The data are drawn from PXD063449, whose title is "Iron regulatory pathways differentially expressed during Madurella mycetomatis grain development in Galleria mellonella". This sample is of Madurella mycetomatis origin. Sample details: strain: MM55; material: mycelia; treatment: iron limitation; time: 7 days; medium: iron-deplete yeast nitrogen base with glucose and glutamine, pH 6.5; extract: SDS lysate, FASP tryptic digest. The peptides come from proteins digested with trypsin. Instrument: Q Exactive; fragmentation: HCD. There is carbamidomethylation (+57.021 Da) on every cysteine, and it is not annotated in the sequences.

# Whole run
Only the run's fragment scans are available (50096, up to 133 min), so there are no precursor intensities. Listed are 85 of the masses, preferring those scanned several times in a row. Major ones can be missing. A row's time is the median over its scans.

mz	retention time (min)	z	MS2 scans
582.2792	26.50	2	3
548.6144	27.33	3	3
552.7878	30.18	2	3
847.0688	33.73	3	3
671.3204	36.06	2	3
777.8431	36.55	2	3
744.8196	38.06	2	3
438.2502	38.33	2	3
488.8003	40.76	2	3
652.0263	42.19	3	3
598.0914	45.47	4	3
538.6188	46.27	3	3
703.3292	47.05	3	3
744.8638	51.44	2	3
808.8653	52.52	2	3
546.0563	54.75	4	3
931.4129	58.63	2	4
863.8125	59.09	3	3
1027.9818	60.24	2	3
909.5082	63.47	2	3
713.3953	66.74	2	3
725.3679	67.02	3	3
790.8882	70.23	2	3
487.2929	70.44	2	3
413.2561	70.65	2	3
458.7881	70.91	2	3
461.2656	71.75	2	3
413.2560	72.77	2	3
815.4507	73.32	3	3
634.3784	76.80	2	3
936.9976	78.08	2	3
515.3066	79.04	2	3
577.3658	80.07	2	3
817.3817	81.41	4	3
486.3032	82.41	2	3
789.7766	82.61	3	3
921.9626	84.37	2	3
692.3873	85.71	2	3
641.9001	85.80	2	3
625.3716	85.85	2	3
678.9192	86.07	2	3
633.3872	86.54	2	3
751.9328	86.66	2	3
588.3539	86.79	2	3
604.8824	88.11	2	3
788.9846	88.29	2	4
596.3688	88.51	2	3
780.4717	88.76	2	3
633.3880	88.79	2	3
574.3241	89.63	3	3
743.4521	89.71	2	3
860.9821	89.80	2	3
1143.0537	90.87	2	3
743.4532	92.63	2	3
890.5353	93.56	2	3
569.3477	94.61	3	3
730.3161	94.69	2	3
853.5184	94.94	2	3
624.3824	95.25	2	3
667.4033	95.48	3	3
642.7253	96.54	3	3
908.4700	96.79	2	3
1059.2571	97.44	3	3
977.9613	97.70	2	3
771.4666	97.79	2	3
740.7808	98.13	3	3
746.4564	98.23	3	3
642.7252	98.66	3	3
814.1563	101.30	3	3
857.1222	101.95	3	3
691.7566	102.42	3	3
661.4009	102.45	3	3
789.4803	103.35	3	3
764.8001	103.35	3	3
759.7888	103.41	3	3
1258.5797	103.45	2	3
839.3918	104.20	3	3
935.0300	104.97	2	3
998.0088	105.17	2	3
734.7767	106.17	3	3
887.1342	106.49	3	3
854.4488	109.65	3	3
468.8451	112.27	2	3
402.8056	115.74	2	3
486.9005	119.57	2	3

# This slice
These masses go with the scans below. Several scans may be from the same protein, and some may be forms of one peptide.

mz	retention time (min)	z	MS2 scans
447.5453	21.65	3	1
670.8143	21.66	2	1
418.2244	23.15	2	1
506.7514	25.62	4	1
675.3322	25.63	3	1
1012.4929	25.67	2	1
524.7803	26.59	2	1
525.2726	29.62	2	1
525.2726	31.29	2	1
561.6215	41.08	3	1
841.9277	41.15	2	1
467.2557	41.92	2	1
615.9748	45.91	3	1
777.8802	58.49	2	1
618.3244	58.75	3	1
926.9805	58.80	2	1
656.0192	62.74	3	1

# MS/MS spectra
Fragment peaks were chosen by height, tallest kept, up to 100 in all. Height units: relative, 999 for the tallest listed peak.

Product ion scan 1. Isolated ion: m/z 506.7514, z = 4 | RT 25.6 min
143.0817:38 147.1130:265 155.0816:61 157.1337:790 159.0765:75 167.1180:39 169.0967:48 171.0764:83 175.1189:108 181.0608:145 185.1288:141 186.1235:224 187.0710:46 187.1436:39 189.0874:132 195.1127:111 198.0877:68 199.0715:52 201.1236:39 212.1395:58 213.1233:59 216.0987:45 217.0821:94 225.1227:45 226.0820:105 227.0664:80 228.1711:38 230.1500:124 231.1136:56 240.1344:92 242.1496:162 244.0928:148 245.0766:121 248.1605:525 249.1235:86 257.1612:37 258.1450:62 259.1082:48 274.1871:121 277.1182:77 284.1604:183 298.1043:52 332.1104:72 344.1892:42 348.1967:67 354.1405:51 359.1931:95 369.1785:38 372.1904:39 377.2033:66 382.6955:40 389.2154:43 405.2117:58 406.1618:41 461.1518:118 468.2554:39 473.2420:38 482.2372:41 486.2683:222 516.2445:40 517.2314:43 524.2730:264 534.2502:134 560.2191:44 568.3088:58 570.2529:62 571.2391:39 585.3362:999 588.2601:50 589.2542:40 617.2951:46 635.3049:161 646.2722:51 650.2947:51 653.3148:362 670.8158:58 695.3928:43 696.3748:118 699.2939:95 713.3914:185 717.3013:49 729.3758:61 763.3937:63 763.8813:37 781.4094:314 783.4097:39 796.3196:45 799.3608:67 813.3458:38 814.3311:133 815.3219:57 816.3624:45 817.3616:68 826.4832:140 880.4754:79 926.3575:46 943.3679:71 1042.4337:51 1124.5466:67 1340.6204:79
Candidate: ALQDAGKSEDEVKEFETK
Reliability: 0.99
Not ruled out: none
Peak assignments: 157.1337 a2; 248.1605 y2; 653.3148 y5; 781.4094 y6; 147.1130 y1; 524.2730 y4; 635.3049 y5-H2O; 244.0928 internal-DAG; 185.1288 b2; 230.1500 y2-H2O; 461.1518 internal-SEDE; 359.1931 y3-H2O; 1340.6204 y11; 880.4754 y7; 332.1104 internal-SED; 1124.5466 y9; 377.2033 y3; 763.3937 y6-H2O; 670.8158 y11(2+); 405.2117 internal-KEF; 406.1618 internal-EFE; 382.6955 y6-NH3(2+); 167.1180 b2-H2O; 372.1904 internal-DAGK; 257.1612 internal-AGK

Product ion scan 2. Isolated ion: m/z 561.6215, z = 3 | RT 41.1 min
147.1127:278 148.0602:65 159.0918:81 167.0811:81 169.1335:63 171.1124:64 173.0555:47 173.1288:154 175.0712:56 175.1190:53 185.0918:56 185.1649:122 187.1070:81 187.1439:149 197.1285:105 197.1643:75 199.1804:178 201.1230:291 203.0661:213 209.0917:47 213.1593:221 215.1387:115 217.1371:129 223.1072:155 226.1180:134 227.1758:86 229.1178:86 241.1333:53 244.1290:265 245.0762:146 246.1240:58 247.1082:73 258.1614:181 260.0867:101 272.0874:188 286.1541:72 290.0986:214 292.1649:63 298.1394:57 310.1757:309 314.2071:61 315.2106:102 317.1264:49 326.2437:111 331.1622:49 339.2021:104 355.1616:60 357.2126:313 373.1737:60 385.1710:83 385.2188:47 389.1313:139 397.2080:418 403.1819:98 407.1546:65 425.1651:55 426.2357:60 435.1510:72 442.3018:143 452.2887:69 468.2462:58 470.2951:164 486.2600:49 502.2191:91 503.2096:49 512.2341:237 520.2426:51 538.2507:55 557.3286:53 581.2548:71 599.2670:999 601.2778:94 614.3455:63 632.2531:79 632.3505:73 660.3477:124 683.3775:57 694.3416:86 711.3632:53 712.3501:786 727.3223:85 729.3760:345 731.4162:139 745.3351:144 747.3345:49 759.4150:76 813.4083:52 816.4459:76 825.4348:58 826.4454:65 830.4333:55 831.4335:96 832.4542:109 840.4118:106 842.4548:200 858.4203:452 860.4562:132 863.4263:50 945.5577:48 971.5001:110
Candidate: KDIISGDEIISDSYK
Reliability: 0.99
Not ruled out: none
Peak assignments: 599.2670 y5; 712.3501 y6; 858.4203 b8; 397.2080 y3; 729.3760 b7; 357.2126 b3; 310.1757 y2; 201.1230 internal-IS; 147.1127 y1; 244.1290 b2; 512.2341 y4; 290.0986 internal-SDS; 203.0661 internal-SD; 272.0874 internal-SDS-H2O; 199.1804 internal-II-CO; 470.2951 b4; 173.1288 internal-IS-CO; 245.0762 internal-DE; 442.3018 a4; 389.1313 internal-SGDE; 226.1180 b2-H2O; 971.5001 b9; 840.4118 b8-H2O; 339.2021 b3-H2O; 260.0867 internal-SGD; 403.1819 internal-ISDS; 229.1178 internal-DI; 227.1758 internal-II; 694.3416 y6-H2O; 581.2548 y5-H2O; 452.2887 b4-H2O; 292.1649 y2-H2O; 614.3455 b6; 314.2071 internal-IIS; 373.1737 internal-ISGD; 825.4348 y7; 175.0712 internal-SD-CO; 711.3632 b7-H2O; 557.3286 b5; 486.2600 b9(2+); 173.0555 internal-GD

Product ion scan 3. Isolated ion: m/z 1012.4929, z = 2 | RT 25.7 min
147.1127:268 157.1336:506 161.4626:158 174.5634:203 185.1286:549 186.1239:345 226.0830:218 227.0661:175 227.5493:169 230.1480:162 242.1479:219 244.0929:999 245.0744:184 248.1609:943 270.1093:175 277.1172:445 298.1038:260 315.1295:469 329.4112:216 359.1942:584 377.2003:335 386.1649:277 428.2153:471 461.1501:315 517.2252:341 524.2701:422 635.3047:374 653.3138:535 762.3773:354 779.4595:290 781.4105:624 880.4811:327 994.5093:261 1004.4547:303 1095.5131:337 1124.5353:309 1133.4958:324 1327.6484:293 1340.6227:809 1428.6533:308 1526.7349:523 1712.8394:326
Same neutral mass as scan 1, in a different charge state and at about the same time. The peaks in common include that scan's y2, y3, y4, y5, y6, y7, y9 and y11.
Candidate: ALQDAGKSEDEVKEFETK
Reliability: 0.99
Not ruled out: none
Peak assignments: 244.0929 internal-QD; 248.1609 y2; 1340.6227 y11; 781.4105 y6; 359.1942 y3-H2O; 185.1286 b2; 653.3138 y5; 157.1336 a2; 428.2153 b4; 315.1295 internal-QDA; 277.1172 internal-EF; 524.2701 y4; 635.3047 y5-H2O; 186.1239 internal-GK; 377.2003 y3; 880.4811 y7; 461.1501 internal-SEDE; 1124.5353 y9; 147.1127 y1; 242.1479 internal-LQ; 230.1480 y2-H2O

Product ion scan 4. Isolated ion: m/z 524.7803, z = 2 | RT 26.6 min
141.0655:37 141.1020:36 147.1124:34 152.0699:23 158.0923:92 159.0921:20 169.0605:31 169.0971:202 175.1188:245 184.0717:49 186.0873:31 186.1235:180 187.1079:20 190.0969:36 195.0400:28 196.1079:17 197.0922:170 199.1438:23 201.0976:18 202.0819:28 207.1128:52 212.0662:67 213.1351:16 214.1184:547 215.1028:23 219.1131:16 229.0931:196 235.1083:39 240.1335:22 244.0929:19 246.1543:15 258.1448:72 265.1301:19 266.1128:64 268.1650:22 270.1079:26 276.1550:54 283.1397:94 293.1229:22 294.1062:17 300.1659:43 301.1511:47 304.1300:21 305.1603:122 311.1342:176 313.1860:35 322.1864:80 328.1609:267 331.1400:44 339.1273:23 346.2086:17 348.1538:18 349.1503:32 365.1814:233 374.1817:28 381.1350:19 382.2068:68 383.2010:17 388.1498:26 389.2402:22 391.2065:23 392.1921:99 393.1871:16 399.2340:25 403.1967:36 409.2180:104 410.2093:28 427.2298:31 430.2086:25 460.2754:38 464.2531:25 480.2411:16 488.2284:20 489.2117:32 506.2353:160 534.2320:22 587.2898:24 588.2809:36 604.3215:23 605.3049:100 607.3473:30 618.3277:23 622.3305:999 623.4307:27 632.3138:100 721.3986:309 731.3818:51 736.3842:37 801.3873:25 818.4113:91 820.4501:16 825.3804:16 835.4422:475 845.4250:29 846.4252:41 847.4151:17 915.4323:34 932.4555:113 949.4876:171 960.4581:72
Candidate: VNNVVNSFR
Reliability: 0.99
Not ruled out: none
Peak assignments: 622.3305 y5; 214.1184 b2; 835.4422 y7; 721.3986 y6; 328.1609 b3; 175.1188 y1; 229.0931 internal-NN; 186.1235 a2; 311.1342 b3-NH3; 949.4876 y8; 197.0922 b2-NH3; 506.2353 y4-NH3; 305.1603 y2-NH3; 932.4555 y8-NH3; 409.2180 y3; 605.3049 y5-NH3; 392.1921 y3-NH3; 283.1397 internal-VNS-H2O; 158.0923 y1-NH3; 818.4113 y7-NH3; 322.1864 y2; 207.1128 internal-SF-CO; 184.0717 internal-NS-H2O; 301.1511 internal-VNS; 331.1400 internal-NSF-H2O; 300.1659 a3; 235.1083 internal-SF; 313.1860 internal-NVV; 349.1503 internal-NSF; 427.2298 b4; 202.0819 internal-NS; 399.2340 a4; 199.1438 internal-VV; 391.2065 y3-H2O; 604.3215 y5-H2O; 201.0976 internal-NN-CO; 196.1079 b2-H2O

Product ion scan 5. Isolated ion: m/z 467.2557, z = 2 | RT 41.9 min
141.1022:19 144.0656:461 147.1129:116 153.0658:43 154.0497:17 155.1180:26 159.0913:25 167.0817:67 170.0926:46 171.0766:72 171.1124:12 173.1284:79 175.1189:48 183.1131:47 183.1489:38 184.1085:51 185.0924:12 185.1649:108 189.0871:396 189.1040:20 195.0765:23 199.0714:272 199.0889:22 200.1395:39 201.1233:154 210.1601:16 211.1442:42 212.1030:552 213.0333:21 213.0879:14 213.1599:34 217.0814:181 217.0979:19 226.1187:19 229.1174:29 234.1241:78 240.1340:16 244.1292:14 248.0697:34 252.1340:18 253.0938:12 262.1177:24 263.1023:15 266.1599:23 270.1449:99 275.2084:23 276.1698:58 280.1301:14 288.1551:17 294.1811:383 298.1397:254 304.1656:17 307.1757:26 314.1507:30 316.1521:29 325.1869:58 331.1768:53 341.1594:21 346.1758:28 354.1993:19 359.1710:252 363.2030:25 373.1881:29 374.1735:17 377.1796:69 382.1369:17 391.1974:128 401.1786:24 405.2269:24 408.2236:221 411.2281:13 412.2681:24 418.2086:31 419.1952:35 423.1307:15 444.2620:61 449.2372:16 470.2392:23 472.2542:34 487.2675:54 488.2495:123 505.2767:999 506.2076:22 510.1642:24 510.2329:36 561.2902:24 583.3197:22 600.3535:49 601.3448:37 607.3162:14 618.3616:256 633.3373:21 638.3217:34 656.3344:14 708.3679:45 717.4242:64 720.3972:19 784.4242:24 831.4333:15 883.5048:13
Candidate: DTVLPNFK
Reliability: 0.99
Not ruled out: none
Peak assignments: 505.2767 y4; 212.1030 internal-PN; 189.0871 a2; 294.1811 y2; 199.0714 b2-H2O; 618.3616 y5; 298.1397 b3-H2O; 359.1710 internal-PNF; 408.2236 y3; 217.0814 b2; 201.1233 internal-TV; 391.1974 y3-NH3; 488.2495 y4-NH3; 147.1129 y1; 185.1649 internal-VL-CO; 173.1284 internal-TV-CO; 234.1241 internal-NF-CO; 717.4242 y6; 276.1698 y2-H2O; 325.1869 internal-LPN; 487.2675 y4-H2O; 184.1085 internal-PN-CO; 183.1131 internal-TV-H2O; 211.1442 internal-LP; 183.1489 internal-LP-CO; 213.1599 internal-VL; 472.2542 internal-LPNF; 316.1521 b3; 262.1177 internal-NF; 288.1551 a3; 411.2281 b4-H2O

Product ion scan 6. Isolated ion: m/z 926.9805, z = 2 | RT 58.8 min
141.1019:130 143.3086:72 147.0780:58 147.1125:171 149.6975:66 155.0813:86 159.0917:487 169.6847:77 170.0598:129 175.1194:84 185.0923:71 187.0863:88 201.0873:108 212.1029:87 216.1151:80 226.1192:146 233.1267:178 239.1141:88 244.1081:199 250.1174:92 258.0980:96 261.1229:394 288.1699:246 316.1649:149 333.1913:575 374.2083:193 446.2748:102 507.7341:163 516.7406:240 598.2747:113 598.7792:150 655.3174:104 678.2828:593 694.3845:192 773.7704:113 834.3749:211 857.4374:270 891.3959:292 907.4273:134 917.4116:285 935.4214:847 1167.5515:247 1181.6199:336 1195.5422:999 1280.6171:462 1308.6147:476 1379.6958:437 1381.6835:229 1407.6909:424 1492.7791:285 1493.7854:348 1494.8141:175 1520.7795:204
Candidate: NYREDGVTPYIVIWK
Reliability: 0.99
Not ruled out: none
Peak assignments: 1195.5422 b10; 935.4214 b8; 678.2828 b5; 333.1913 y2; 159.0917 imm(W); 1308.6147 b11; 1379.6958 a12; 1407.6909 b12; 261.1229 internal-PY; 1493.7854 a13 13C; 917.4116 b8-H2O; 1492.7791 a13; 516.7406 b9(2+); 834.3749 b7; 1520.7795 b13; 374.2083 internal-PYI; 233.1267 internal-PY-CO; 147.1125 y1; 507.7341 b9-H2O(2+); 598.7792 b10(2+) 13C; 316.1649 y2-NH3; 907.4273 a8; 598.2747 b10(2+); 446.2748 y3; 250.1174 a2

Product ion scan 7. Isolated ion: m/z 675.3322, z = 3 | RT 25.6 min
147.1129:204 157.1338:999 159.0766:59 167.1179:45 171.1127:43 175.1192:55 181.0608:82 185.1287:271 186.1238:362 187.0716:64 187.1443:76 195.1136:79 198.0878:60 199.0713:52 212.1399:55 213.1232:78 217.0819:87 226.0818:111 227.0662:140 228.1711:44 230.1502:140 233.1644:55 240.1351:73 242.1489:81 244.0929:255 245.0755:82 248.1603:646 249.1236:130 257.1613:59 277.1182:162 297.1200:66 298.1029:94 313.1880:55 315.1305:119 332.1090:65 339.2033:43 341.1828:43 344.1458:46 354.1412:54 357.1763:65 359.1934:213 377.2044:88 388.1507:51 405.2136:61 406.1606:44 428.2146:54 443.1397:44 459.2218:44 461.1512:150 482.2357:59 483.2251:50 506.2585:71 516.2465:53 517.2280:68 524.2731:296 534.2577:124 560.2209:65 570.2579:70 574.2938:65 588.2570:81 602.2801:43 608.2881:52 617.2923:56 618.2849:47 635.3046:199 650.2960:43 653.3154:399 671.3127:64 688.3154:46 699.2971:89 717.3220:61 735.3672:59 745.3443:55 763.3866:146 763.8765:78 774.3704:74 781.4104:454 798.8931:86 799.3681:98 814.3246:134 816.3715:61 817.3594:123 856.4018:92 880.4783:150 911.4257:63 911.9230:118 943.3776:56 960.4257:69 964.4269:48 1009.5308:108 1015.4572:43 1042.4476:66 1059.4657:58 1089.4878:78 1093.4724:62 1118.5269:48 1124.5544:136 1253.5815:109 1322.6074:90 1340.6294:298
Same neutral mass as scan 1, at another charge and at about the same time. Shared peaks include that scan's y2, y3, y4, y5, y6, y7, y9 and y11.
Candidate: ALQDAGKSEDEVKEFETK
Reliability: 0.99
Not ruled out: none
Peak assignments: 157.1338 a2; 248.1603 y2; 781.4104 y6; 653.3154 y5; 186.1238 internal-GK; 1340.6294 y11; 524.2731 y4; 185.1287 b2; 244.0929 internal-QD; 359.1934 y3-H2O; 147.1129 y1; 635.3046 y5-H2O; 277.1182 internal-EF; 880.4783 y7; 461.1512 internal-SEDE; 227.0662 internal-ED-H2O; 230.1502 y2-H2O; 1124.5544 y9; 249.1236 internal-EF-CO; 534.2577 internal-KEFE; 315.1305 internal-QDA; 911.9230 y16-NH3(2+); 1253.5815 y10; 1009.5308 y8; 856.4018 y15(2+); 1322.6074 y11-H2O; 377.2044 y3; 217.0819 internal-SE; 798.8931 y14(2+); 245.0755 internal-ED; 242.1489 internal-LQ; 506.2585 y4-H2O; 332.1090 internal-SED; 357.1763 internal-LQD; 187.0716 internal-DA; 911.4257 y16-H2O(2+); 405.2136 internal-KEF; 159.0766 internal-DA-CO; 257.1613 internal-AGK; 313.1880 b3; 428.2146 b4; 199.0713 internal-SE-H2O; 388.1507 internal-EFE-H2O; 344.1458 internal-DEV; 167.1179 b2-H2O; 406.1606 internal-EFE; 228.1711 internal-VK

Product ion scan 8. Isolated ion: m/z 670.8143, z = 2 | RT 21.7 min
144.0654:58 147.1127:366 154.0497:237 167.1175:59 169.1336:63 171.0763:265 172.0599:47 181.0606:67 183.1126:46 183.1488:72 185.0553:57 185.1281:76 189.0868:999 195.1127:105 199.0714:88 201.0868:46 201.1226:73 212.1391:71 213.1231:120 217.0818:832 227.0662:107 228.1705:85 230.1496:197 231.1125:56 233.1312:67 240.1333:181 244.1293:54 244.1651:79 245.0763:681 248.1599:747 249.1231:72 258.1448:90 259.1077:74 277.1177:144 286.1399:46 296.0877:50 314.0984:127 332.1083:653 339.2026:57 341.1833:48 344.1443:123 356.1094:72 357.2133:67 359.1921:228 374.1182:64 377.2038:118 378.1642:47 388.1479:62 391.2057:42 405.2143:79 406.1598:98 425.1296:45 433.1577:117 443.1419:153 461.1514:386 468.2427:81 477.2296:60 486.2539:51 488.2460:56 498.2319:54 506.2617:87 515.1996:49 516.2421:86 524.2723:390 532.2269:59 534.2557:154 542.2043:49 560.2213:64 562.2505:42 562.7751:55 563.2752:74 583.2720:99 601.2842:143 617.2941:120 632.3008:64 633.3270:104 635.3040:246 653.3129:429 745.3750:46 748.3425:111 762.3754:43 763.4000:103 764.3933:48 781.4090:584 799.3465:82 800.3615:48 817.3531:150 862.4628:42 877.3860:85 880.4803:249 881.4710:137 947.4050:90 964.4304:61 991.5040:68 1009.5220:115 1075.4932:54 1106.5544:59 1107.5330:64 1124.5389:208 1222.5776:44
Relative to scan 3, this peptide measures about 683.36 Da lighter. Recurring here: scan 3's y1, y2, y3, y4, y5, y6, y7 and y9.
Candidate: SEDEVKEFETK
Reliability: 0.99
Not ruled out: none
Peak assignments: 189.0868 a2; 217.0818 b2; 248.1599 y2; 245.0763 internal-ED; 332.1083 b3; 781.4090 y6; 653.3129 y5; 524.2723 y4; 461.1514 b4; 147.1127 y1; 880.4803 y7; 635.3040 y5-H2O; 359.1921 y3-H2O; 1124.5389 y9; 230.1496 y2-H2O; 240.1333 internal-KE-H2O; 534.2557 internal-KEFE; 443.1419 b4-H2O; 817.3531 b7; 277.1177 internal-EF; 314.0984 b3-H2O; 344.1443 internal-DEV; 377.2038 y3; 433.1577 a4; 1009.5220 y8; 227.0662 internal-ED-H2O; 763.4000 y6-H2O; 406.1598 internal-EFE; 258.1448 internal-KE; 947.4050 b8-NH3; 199.0714 b2-H2O; 506.2617 y4-H2O; 228.1705 internal-VK; 799.3465 b7-H2O; 405.2143 internal-KEF; 259.1077 internal-EF-H2O; 563.2752 y9(2+) 13C; 249.1231 internal-EF-CO; 356.1094 internal-EDE-H2O; 991.5040 y8-H2O; 357.2133 internal-EVK; 374.1182 internal-EDE; 560.2213 b5; 1107.5330 y9-NH3; 388.1479 internal-EFE-H2O; 964.4304 b8; 532.2269 a5; 339.2026 internal-EVK-H2O; 562.7751 y9(2+); 486.2539 internal-EVKE; 542.2043 b5-H2O; 764.3933 y6-NH3; 378.1642 internal-FET; 391.2057 y6(2+); 862.4628 y7-H2O

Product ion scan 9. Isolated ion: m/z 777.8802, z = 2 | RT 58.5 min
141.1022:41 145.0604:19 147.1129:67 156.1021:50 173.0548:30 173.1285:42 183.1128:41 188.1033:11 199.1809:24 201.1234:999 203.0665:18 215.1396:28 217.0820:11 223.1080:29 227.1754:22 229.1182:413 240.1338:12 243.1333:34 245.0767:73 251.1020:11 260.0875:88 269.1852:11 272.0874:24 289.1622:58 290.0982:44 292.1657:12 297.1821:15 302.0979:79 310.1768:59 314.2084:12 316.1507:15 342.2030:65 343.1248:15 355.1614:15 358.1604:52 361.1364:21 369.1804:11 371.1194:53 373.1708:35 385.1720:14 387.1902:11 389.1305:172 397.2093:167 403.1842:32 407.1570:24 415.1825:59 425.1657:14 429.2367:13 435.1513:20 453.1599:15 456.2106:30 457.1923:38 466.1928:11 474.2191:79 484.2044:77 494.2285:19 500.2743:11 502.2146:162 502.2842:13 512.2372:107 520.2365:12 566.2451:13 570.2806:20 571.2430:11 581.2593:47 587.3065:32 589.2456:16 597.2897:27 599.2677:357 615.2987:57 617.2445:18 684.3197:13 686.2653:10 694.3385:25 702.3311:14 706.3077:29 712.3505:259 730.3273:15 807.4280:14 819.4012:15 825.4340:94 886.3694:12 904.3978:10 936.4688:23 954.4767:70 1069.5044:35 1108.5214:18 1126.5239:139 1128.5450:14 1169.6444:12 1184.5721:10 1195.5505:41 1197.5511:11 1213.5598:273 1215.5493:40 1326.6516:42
Relative to scan 2, the neutral mass is about 128.10 Da lighter. Shared peaks include that scan's y1, y2, y3, y4, y5, y6 and y7. Shifted by that mass: scan 2's b3 to 229.1182 (b2 here), b4 to 342.2030 (b3 here), b5 to 429.2367 (b4 here), b8 to 730.3273 (b7 here).
Candidate: DIISGDEIISDSYK
Reliability: 0.99
Not ruled out: none
Peak assignments: 201.1234 a2; 229.1182 b2; 599.2677 y5; 1213.5598 y11; 712.3505 y6; 389.1305 internal-SGDE; 397.2093 y3; 1126.5239 y10; 512.2372 y4; 825.4340 y7; 260.0875 internal-SGD; 302.0979 internal-GDE; 245.0767 internal-DE; 954.4767 y8; 147.1129 y1; 342.2030 b3; 415.1825 internal-GDEI; 310.1768 y2; 358.1604 internal-DEI; 581.2593 y5-H2O; 290.0982 internal-SDS; 1326.6516 y12; 1195.5505 y11-H2O; 373.1708 internal-ISGD; 1069.5044 y9; 243.1333 internal-EI; 403.1842 internal-ISDS; 173.0548 internal-GD; 223.1080 internal-SY-CO; 215.1396 internal-EI-CO; 694.3385 y6-H2O; 272.0874 internal-SDS-H2O; 199.1809 internal-II-CO; 936.4688 y8-H2O; 227.1754 internal-II; 145.0604 internal-SG; 494.2285 y4-H2O; 203.0665 internal-SD; 1108.5214 y10-H2O; 730.3273 b7; 453.1599 internal-SDSY; 316.1507 internal-ISD; 807.4280 y7-H2O; 702.3311 a7; 429.2367 b4; 292.1657 y2-H2O; 314.2084 a3; 251.1020 internal-SY; 217.0820 internal-DE-CO

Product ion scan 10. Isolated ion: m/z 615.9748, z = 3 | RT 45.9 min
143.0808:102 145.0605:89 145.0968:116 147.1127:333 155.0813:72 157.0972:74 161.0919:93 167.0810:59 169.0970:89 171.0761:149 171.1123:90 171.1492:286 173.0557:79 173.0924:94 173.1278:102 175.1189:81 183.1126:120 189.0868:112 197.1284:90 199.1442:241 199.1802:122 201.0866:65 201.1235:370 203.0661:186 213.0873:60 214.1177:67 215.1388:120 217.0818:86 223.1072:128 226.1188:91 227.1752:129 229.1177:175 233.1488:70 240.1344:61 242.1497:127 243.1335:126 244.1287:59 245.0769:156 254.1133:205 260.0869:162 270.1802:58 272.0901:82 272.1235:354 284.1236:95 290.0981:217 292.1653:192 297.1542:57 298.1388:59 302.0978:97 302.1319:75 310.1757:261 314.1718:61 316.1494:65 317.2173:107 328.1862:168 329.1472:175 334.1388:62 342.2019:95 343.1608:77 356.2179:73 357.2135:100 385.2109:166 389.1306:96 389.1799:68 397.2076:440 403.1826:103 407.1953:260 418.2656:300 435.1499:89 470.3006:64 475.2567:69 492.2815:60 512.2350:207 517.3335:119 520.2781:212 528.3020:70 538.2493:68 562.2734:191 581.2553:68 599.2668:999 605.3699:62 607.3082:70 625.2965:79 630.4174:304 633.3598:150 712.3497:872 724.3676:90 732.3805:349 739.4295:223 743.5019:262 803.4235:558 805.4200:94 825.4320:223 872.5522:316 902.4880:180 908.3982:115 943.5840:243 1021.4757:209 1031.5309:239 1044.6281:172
Relative to scan 2, this peptide measures about 163.06 Da heavier. Recurring here: that scan's y1, y2, y3, y4, y5, y6 and y7. Shifted by that mass: scan 2's b2 to 407.1953 (b3 here), b3 to 520.2781 (b4 here), b4 to 633.3598 (b5 here), b8 to 1021.4757 (b9 here).
Candidate: YKDIISGDEIISDSYK
Reliability: 0.99
Not ruled out: none
Peak assignments: 599.2668 y5; 712.3497 y6; 397.2076 y3; 147.1127 y1; 310.1757 y2; 407.1953 b3; 825.4320 y7; 290.0981 internal-SDS; 520.2781 b4; 1021.4757 b9; 512.2350 y4; 292.1653 b2; 260.0869 internal-SGD; 633.3598 b5; 403.1826 internal-ISDS; 357.2135 internal-KDI; 302.0978 internal-GDE; 389.1306 internal-SGDE; 342.2019 internal-DII; 356.2179 internal-EII; 389.1799 b3-H2O; 581.2553 y5-H2O; 316.1494 internal-ISD; 470.3006 internal-KDII; 492.2815 a4; 298.1388 internal-ISD-H2O

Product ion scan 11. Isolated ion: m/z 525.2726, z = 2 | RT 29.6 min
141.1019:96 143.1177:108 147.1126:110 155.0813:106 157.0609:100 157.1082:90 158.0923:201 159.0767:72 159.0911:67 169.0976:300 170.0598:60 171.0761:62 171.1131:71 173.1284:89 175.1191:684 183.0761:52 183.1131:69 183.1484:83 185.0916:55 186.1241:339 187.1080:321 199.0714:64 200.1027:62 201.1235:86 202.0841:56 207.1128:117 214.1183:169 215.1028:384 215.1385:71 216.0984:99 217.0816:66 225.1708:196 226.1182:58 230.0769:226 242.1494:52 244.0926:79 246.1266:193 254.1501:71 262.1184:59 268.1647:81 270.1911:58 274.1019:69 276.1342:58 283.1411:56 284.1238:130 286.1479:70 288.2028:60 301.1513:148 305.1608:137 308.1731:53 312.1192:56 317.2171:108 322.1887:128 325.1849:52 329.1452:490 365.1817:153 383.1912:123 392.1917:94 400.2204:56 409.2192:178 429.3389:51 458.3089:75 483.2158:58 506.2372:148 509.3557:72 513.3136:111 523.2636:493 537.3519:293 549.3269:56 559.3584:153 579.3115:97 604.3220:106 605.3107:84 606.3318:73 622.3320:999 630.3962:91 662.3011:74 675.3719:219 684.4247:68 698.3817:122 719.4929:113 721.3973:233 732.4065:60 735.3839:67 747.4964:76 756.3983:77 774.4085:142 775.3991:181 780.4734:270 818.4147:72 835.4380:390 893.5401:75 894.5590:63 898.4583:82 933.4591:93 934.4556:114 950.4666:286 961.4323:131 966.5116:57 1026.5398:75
Compared with scan 4, this peptide measures about 0.98 Da heavier. Recurring here: scan 4's y1, y2, y3, y5, y6 and y7. Shifted by that mass: that scan's b2 to 215.1028, b3 to 329.1452, y8 to 950.4666.
Candidate: VN[Deamidated]NVVNSFR
Reliability: 0.98
Not ruled out: none
Peak assignments: 622.3320 y5; 175.1191 y1; 523.2636 y4; 329.1452 b3; 835.4380 y7; 215.1028 b2; 186.1241 internal-NV-CO; 187.1080 a2; 950.4666 y8; 721.3973 y6; 230.0769 internal-N[Deamidated]N; 158.0923 y1-NH3; 409.2192 y3; 214.1183 internal-NV; 301.1513 a3; 506.2372 y4-NH3; 305.1608 y2-NH3; 322.1887 y2; 604.3220 y5-H2O; 392.1917 y3-NH3; 157.1082 y1-H2O; 605.3107 y5-NH3; 818.4147 y7-NH3; 400.2204 internal-VVNS; 312.1192 b3-NH3; 202.0841 internal-NS

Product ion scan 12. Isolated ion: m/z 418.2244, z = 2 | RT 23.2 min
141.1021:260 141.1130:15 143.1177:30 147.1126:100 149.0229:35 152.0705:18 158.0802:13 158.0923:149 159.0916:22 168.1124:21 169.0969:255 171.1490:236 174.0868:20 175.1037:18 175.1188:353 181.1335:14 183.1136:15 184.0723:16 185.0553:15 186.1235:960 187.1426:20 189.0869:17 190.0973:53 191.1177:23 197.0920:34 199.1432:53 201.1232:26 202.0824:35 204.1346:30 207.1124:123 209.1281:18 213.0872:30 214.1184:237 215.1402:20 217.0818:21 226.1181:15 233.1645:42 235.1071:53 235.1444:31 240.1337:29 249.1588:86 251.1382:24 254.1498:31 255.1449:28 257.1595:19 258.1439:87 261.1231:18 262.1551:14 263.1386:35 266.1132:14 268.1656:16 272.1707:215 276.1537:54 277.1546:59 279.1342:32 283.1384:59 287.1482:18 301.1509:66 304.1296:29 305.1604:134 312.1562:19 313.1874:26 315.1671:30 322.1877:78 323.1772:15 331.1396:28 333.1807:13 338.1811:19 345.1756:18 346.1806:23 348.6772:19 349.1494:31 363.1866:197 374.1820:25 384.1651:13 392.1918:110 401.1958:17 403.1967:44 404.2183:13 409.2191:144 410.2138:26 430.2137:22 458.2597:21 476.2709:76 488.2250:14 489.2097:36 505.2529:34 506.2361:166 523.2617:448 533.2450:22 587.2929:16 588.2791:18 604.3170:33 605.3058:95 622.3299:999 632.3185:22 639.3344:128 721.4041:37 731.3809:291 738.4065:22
Relative to scan 4, this peptide measures about 213.11 Da lighter. Shared peaks include scan 4's y1, y2, y3, y5 and y6. Moved by the same mass: that scan's b4 to 214.1184 (b2 here).
Candidate: NVVNSFR
Reliability: 0.99
Not ruled out: none
Peak assignments: 622.3299 y5; 186.1235 a2; 523.2617 y4; 175.1188 y1; 214.1184 b2; 171.1490 internal-VV-CO; 506.2361 y4-NH3; 158.0923 y1-NH3; 409.2191 y3; 305.1604 y2-NH3; 207.1124 internal-SF-CO; 392.1918 y3-NH3; 605.3058 y5-NH3; 322.1877 y2; 301.1509 internal-VNS; 283.1384 internal-VNS-H2O; 199.1432 internal-VV; 235.1071 internal-SF; 721.4041 y6; 202.0824 internal-NS; 197.0920 b2-NH3; 505.2529 y4-H2O; 604.3170 y5-H2O; 349.1494 internal-NSF; 331.1396 internal-NSF-H2O; 313.1874 b3; 174.0868 internal-NS-CO; 184.0723 internal-NS-H2O

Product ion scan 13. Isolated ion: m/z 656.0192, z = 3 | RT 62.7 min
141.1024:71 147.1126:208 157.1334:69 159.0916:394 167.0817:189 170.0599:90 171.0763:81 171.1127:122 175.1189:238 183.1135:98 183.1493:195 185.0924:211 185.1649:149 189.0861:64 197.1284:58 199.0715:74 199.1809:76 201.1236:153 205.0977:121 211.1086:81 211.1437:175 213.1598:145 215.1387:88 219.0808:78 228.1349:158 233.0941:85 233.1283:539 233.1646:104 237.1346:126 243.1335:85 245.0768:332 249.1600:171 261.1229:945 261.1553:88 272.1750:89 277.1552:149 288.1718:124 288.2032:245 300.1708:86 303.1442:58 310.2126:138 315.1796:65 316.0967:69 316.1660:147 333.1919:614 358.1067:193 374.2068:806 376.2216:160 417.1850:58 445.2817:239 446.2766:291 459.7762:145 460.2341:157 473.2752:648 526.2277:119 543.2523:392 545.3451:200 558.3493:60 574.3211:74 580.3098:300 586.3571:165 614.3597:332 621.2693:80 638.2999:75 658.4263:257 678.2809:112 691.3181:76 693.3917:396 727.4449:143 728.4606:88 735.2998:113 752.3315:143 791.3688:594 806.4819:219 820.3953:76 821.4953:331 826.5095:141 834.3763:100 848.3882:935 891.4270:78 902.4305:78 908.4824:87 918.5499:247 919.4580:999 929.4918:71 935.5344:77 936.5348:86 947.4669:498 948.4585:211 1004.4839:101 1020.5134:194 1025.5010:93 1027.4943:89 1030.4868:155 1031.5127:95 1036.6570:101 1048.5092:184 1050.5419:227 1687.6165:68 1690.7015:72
Relative to scan 6, the neutral mass is about 113.09 Da heavier. Shared peaks include that scan's y1, y2 and y3. Shifted by that mass: that scan's b5 to 791.3688 (b6 here), b7 to 947.4669 (b8 here), b8 to 1048.5092 (b9 here).
Candidate: LNYREDGVTPYIVIWK
Reliability: 0.99
Not ruled out: none
Peak assignments: 919.4580 a8; 848.3882 b7; 374.2068 internal-PYI; 473.2752 internal-PYIV; 333.1919 y2; 791.3688 b6; 947.4669 b8; 159.0916 imm(W); 821.4953 y6; 580.3098 y14(3+); 446.2766 y3; 658.4263 y5; 918.5499 y7; 147.1126 y1; 545.3451 y4; 1020.5134 a9; 1048.5092 b9; 586.3571 internal-PYIVI; 376.2216 internal-YIV; 228.1349 b2; 1030.4868 b9-H2O; 316.1660 y2-NH3; 459.7762 y7(2+); 211.1086 b2-NH3; 820.3953 a7; 315.1796 y2-H2O

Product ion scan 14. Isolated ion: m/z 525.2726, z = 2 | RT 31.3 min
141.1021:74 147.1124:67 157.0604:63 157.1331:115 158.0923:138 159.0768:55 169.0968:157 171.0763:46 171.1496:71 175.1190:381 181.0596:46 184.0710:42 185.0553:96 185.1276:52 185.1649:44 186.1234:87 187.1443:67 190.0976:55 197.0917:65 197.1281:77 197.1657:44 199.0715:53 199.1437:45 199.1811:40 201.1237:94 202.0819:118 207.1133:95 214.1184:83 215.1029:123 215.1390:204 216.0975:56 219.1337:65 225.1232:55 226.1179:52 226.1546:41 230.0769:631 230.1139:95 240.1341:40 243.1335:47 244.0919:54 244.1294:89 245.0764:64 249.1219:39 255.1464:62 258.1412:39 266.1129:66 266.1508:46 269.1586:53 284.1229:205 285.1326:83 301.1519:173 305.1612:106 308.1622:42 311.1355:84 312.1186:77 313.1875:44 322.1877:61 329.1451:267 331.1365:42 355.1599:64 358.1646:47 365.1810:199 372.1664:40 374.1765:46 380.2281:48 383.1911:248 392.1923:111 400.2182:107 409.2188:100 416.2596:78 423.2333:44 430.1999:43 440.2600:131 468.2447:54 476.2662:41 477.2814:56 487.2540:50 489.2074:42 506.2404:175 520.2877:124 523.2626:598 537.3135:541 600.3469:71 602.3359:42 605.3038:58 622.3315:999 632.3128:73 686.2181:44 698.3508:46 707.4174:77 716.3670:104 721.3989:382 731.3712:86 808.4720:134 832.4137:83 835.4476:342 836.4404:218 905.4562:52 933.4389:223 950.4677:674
The same precursor as scan 11, but 2 min later. The peaks in common include that scan's y1, y2, y3, y4, y5, y6, y7 and y8.
Candidate: VN[Deamidated]NVVNSFR
Reliability: 0.75
Not ruled out: VNN[Deamidated]VVNSFR, 0.20
The site of the modification is ambiguous.
Peak assignments, assuming the first: 622.3315 y5; 950.4677 y8; 230.0769 internal-N[Deamidated]N; 523.2626 y4; 721.3989 y6; 175.1190 y1; 835.4476 y7; 329.1451 b3; 933.4389 y8-NH3; 506.2404 y4-NH3; 301.1519 a3; 158.0923 y1-NH3; 215.1029 b2; 202.0819 internal-NS; 392.1923 y3-NH3; 400.2182 internal-VVNS; 305.1612 y2-NH3; 409.2188 y3; 186.1234 internal-NV-CO; 311.1355 b3-H2O; 214.1184 internal-NV; 312.1186 b3-NH3; 171.1496 internal-VV-CO; 197.0917 b2-H2O; 322.1877 y2; 605.3038 y5-NH3; 199.1437 internal-VV; 313.1875 internal-NVV; 184.0710 internal-NS-H2O

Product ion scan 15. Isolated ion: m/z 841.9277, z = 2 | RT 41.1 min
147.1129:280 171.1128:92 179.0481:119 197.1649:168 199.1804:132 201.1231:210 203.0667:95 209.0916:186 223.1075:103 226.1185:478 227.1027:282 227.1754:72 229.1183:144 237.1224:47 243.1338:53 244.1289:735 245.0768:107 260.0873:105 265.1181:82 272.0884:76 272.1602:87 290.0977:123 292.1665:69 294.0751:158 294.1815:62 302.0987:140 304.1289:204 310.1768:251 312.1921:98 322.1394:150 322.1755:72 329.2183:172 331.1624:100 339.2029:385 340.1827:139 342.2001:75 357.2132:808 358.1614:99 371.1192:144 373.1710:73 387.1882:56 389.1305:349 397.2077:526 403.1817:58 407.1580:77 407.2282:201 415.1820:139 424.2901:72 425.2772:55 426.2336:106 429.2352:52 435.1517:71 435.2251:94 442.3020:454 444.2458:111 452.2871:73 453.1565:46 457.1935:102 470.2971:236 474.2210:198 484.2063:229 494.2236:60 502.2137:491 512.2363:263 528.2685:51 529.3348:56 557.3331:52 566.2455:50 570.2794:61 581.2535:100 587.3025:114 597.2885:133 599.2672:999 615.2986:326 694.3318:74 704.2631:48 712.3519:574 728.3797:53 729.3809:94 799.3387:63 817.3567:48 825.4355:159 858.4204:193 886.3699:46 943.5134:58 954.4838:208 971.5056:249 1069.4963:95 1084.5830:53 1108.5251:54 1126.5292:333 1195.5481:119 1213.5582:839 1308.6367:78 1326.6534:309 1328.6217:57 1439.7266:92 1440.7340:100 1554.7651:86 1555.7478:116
Same neutral mass as scan 2, at another charge and at about the same time. The peaks in common include that scan's b9, y1, y2, y3, y4, y5, y6 and y7.
Candidate: KDIISGDEIISDSYK
Reliability: 0.99
Not ruled out: none
Peak assignments: 599.2672 y5; 1213.5582 y11; 357.2132 b3; 244.1289 b2; 712.3519 y6; 397.2077 y3; 226.1185 b2-H2O; 442.3020 a4; 339.2029 b3-H2O; 389.1305 internal-SGDE; 1126.5292 y10; 1326.6534 y12; 227.1027 b2-NH3; 147.1129 y1; 512.2363 y4; 310.1768 y2; 971.5056 b9; 470.2971 b4; 201.1231 internal-IS; 954.4838 y8; 858.4204 b8; 329.2183 a3; 825.4355 y7; 229.1183 internal-DI; 302.0987 internal-GDE; 415.1820 internal-GDEI; 340.1827 b3-NH3; 199.1804 internal-II-CO; 290.0977 internal-SDS; 1195.5481 y11-H2O; 245.0768 internal-DE; 260.0873 internal-SGD; 1440.7340 y13 13C; 581.2535 y5-H2O; 358.1614 internal-DEI; 1069.4963 y9; 203.0667 internal-SD; 729.3809 b7; 1439.7266 y13; 1554.7651 y14; 1308.6367 y12-H2O; 272.0884 internal-SDS-H2O; 342.2001 internal-DII; 373.1710 internal-ISGD; 452.2871 b4-H2O; 227.1754 internal-II; 292.1665 y2-H2O; 494.2236 y4-H2O; 943.5134 a9; 403.1817 internal-ISDS; 529.3348 a5; 1108.5251 y10-H2O; 1084.5830 b10; 243.1338 internal-EI; 557.3331 b5; 429.2352 internal-DIIS

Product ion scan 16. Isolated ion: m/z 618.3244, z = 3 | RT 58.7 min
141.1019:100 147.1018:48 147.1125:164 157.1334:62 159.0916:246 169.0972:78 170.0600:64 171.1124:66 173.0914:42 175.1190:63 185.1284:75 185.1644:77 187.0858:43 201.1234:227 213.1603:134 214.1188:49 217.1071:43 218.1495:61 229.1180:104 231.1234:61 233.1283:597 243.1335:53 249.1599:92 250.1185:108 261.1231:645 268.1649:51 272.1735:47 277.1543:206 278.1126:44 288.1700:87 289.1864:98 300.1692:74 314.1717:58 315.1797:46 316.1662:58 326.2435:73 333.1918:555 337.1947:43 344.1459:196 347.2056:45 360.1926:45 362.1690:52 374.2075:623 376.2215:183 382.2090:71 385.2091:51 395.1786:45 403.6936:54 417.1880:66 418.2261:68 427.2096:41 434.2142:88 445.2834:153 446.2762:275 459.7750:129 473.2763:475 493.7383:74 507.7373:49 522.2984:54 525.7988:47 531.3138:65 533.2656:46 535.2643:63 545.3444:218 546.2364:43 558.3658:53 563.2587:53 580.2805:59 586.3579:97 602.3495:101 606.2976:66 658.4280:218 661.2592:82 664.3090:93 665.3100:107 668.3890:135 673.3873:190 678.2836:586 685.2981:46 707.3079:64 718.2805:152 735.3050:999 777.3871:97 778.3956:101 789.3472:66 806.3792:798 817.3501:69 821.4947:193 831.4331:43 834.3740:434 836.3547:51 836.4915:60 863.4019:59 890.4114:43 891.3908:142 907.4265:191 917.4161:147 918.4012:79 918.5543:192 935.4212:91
Same neutral mass as scan 6, at another charge and at about the same time. Recurring here: that scan's b5, b7, b8, y1, y2 and y3.
Candidate: NYREDGVTPYIVIWK
Reliability: 0.99
Not ruled out: none
Peak assignments: 735.3050 b6; 806.3792 a7; 374.2075 internal-PYI; 678.2836 b5; 333.1918 y2; 473.2763 internal-PYIV; 834.3740 b7; 446.2762 y3; 159.0916 imm(W); 545.3444 y4; 658.4280 y5; 821.4947 y6; 907.4265 a8; 376.2215 internal-YIV; 147.1125 y1; 718.2805 b6-NH3; 917.4161 b8-H2O; 459.7750 y7(2+); 250.1185 a2; 586.3579 internal-PYIVI; 935.4212 b8; 434.2142 b3; 661.2592 b5-NH3; 918.4012 b8-NH3; 326.2435 internal-IVI; 817.3501 b7-NH3; 417.1880 b3-NH3; 707.3079 a6; 535.2643 a4; 316.1662 y2-NH3; 563.2587 b4; 362.1690 internal-TPY; 507.7373 b9-H2O(2+); 315.1797 y2-H2O; 278.1126 b2

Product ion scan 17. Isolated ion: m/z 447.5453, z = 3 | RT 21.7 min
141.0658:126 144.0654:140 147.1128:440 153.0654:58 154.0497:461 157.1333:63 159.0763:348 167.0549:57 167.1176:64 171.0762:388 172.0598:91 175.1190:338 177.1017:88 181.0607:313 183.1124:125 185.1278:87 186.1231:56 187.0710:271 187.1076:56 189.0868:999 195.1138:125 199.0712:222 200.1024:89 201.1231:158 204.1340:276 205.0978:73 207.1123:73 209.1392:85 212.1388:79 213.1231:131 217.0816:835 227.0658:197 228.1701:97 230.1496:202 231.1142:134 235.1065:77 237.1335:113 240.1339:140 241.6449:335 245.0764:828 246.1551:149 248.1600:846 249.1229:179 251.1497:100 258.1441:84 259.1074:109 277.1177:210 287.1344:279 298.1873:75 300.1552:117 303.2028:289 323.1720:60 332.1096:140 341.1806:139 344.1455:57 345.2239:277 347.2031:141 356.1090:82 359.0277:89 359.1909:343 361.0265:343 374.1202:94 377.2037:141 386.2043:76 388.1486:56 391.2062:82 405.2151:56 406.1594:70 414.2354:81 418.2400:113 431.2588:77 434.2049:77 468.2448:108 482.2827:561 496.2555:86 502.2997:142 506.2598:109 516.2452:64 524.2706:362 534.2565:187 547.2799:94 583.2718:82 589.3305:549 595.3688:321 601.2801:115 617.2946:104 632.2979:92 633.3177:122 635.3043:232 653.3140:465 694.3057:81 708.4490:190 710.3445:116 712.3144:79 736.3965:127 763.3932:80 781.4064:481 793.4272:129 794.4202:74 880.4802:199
The same neutral mass as scan 8, at another charge and at about the same time. The peaks in common include that scan's y1, y2, y3, y4, y5, y6, y6(2+) and y7.
Candidate: SEDEVKEFETK
Reliability: 0.99
Not ruled out: none
Peak assignments: 189.0868 a2; 248.1600 y2; 217.0816 b2; 781.4064 y6; 653.3140 y5; 147.1128 y1; 524.2706 y4; 359.1909 y3-H2O; 635.3043 y5-H2O; 199.0712 b2-H2O; 230.1496 y2-H2O; 880.4802 y7; 534.2565 internal-KEFE; 377.2037 y3; 332.1096 b3; 506.2598 y4-H2O; 374.1202 internal-EDE; 496.2555 y8-H2O(2+); 391.2062 y6(2+); 356.1090 internal-EDE-H2O; 763.3932 y6-H2O; 406.1594 internal-EFE; 344.1455 internal-DEV; 405.2151 internal-KEF; 388.1486 internal-EFE-H2O

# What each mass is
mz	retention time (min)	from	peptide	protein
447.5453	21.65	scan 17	SEDEVKEFETK	TCTP
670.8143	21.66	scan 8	SEDEVKEFETK	TCTP
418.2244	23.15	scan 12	NVVNSFR	TCTP
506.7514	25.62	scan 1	ALQDAGKSEDEVKEFETK	TCTP
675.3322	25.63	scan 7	ALQDAGKSEDEVKEFETK	TCTP
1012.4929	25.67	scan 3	ALQDAGKSEDEVKEFETK	TCTP
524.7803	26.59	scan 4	VNNVVNSFR	TCTP
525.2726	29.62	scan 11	VN[Deamidated]NVVNSFR	TCTP
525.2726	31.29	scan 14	VN[Deamidated]NVVNSFR (site uncertain)	TCTP
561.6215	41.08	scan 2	KDIISGDEIISDSYK	TCTP
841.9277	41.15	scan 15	KDIISGDEIISDSYK	TCTP
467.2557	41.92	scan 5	DTVLPNFK	TCTP
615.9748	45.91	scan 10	YKDIISGDEIISDSYK	TCTP
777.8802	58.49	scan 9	DIISGDEIISDSYK	TCTP
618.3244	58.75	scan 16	NYREDGVTPYIVIWK	TCTP
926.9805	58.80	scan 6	NYREDGVTPYIVIWK	TCTP
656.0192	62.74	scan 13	LNYREDGVTPYIVIWK	TCTP

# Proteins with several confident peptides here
- Scans 1, 2, 3, 4, 5, 6, 7, 8, 9, 10, 11, 12, 13, 14, 15, 16 and 17: 10 peptides of Translationally-controlled tumor protein homolog (TCTP, Q2VET3). These scans cover residues 4-19, 65-73, 98-115, 122-129 and 148-163 of its 171 residues.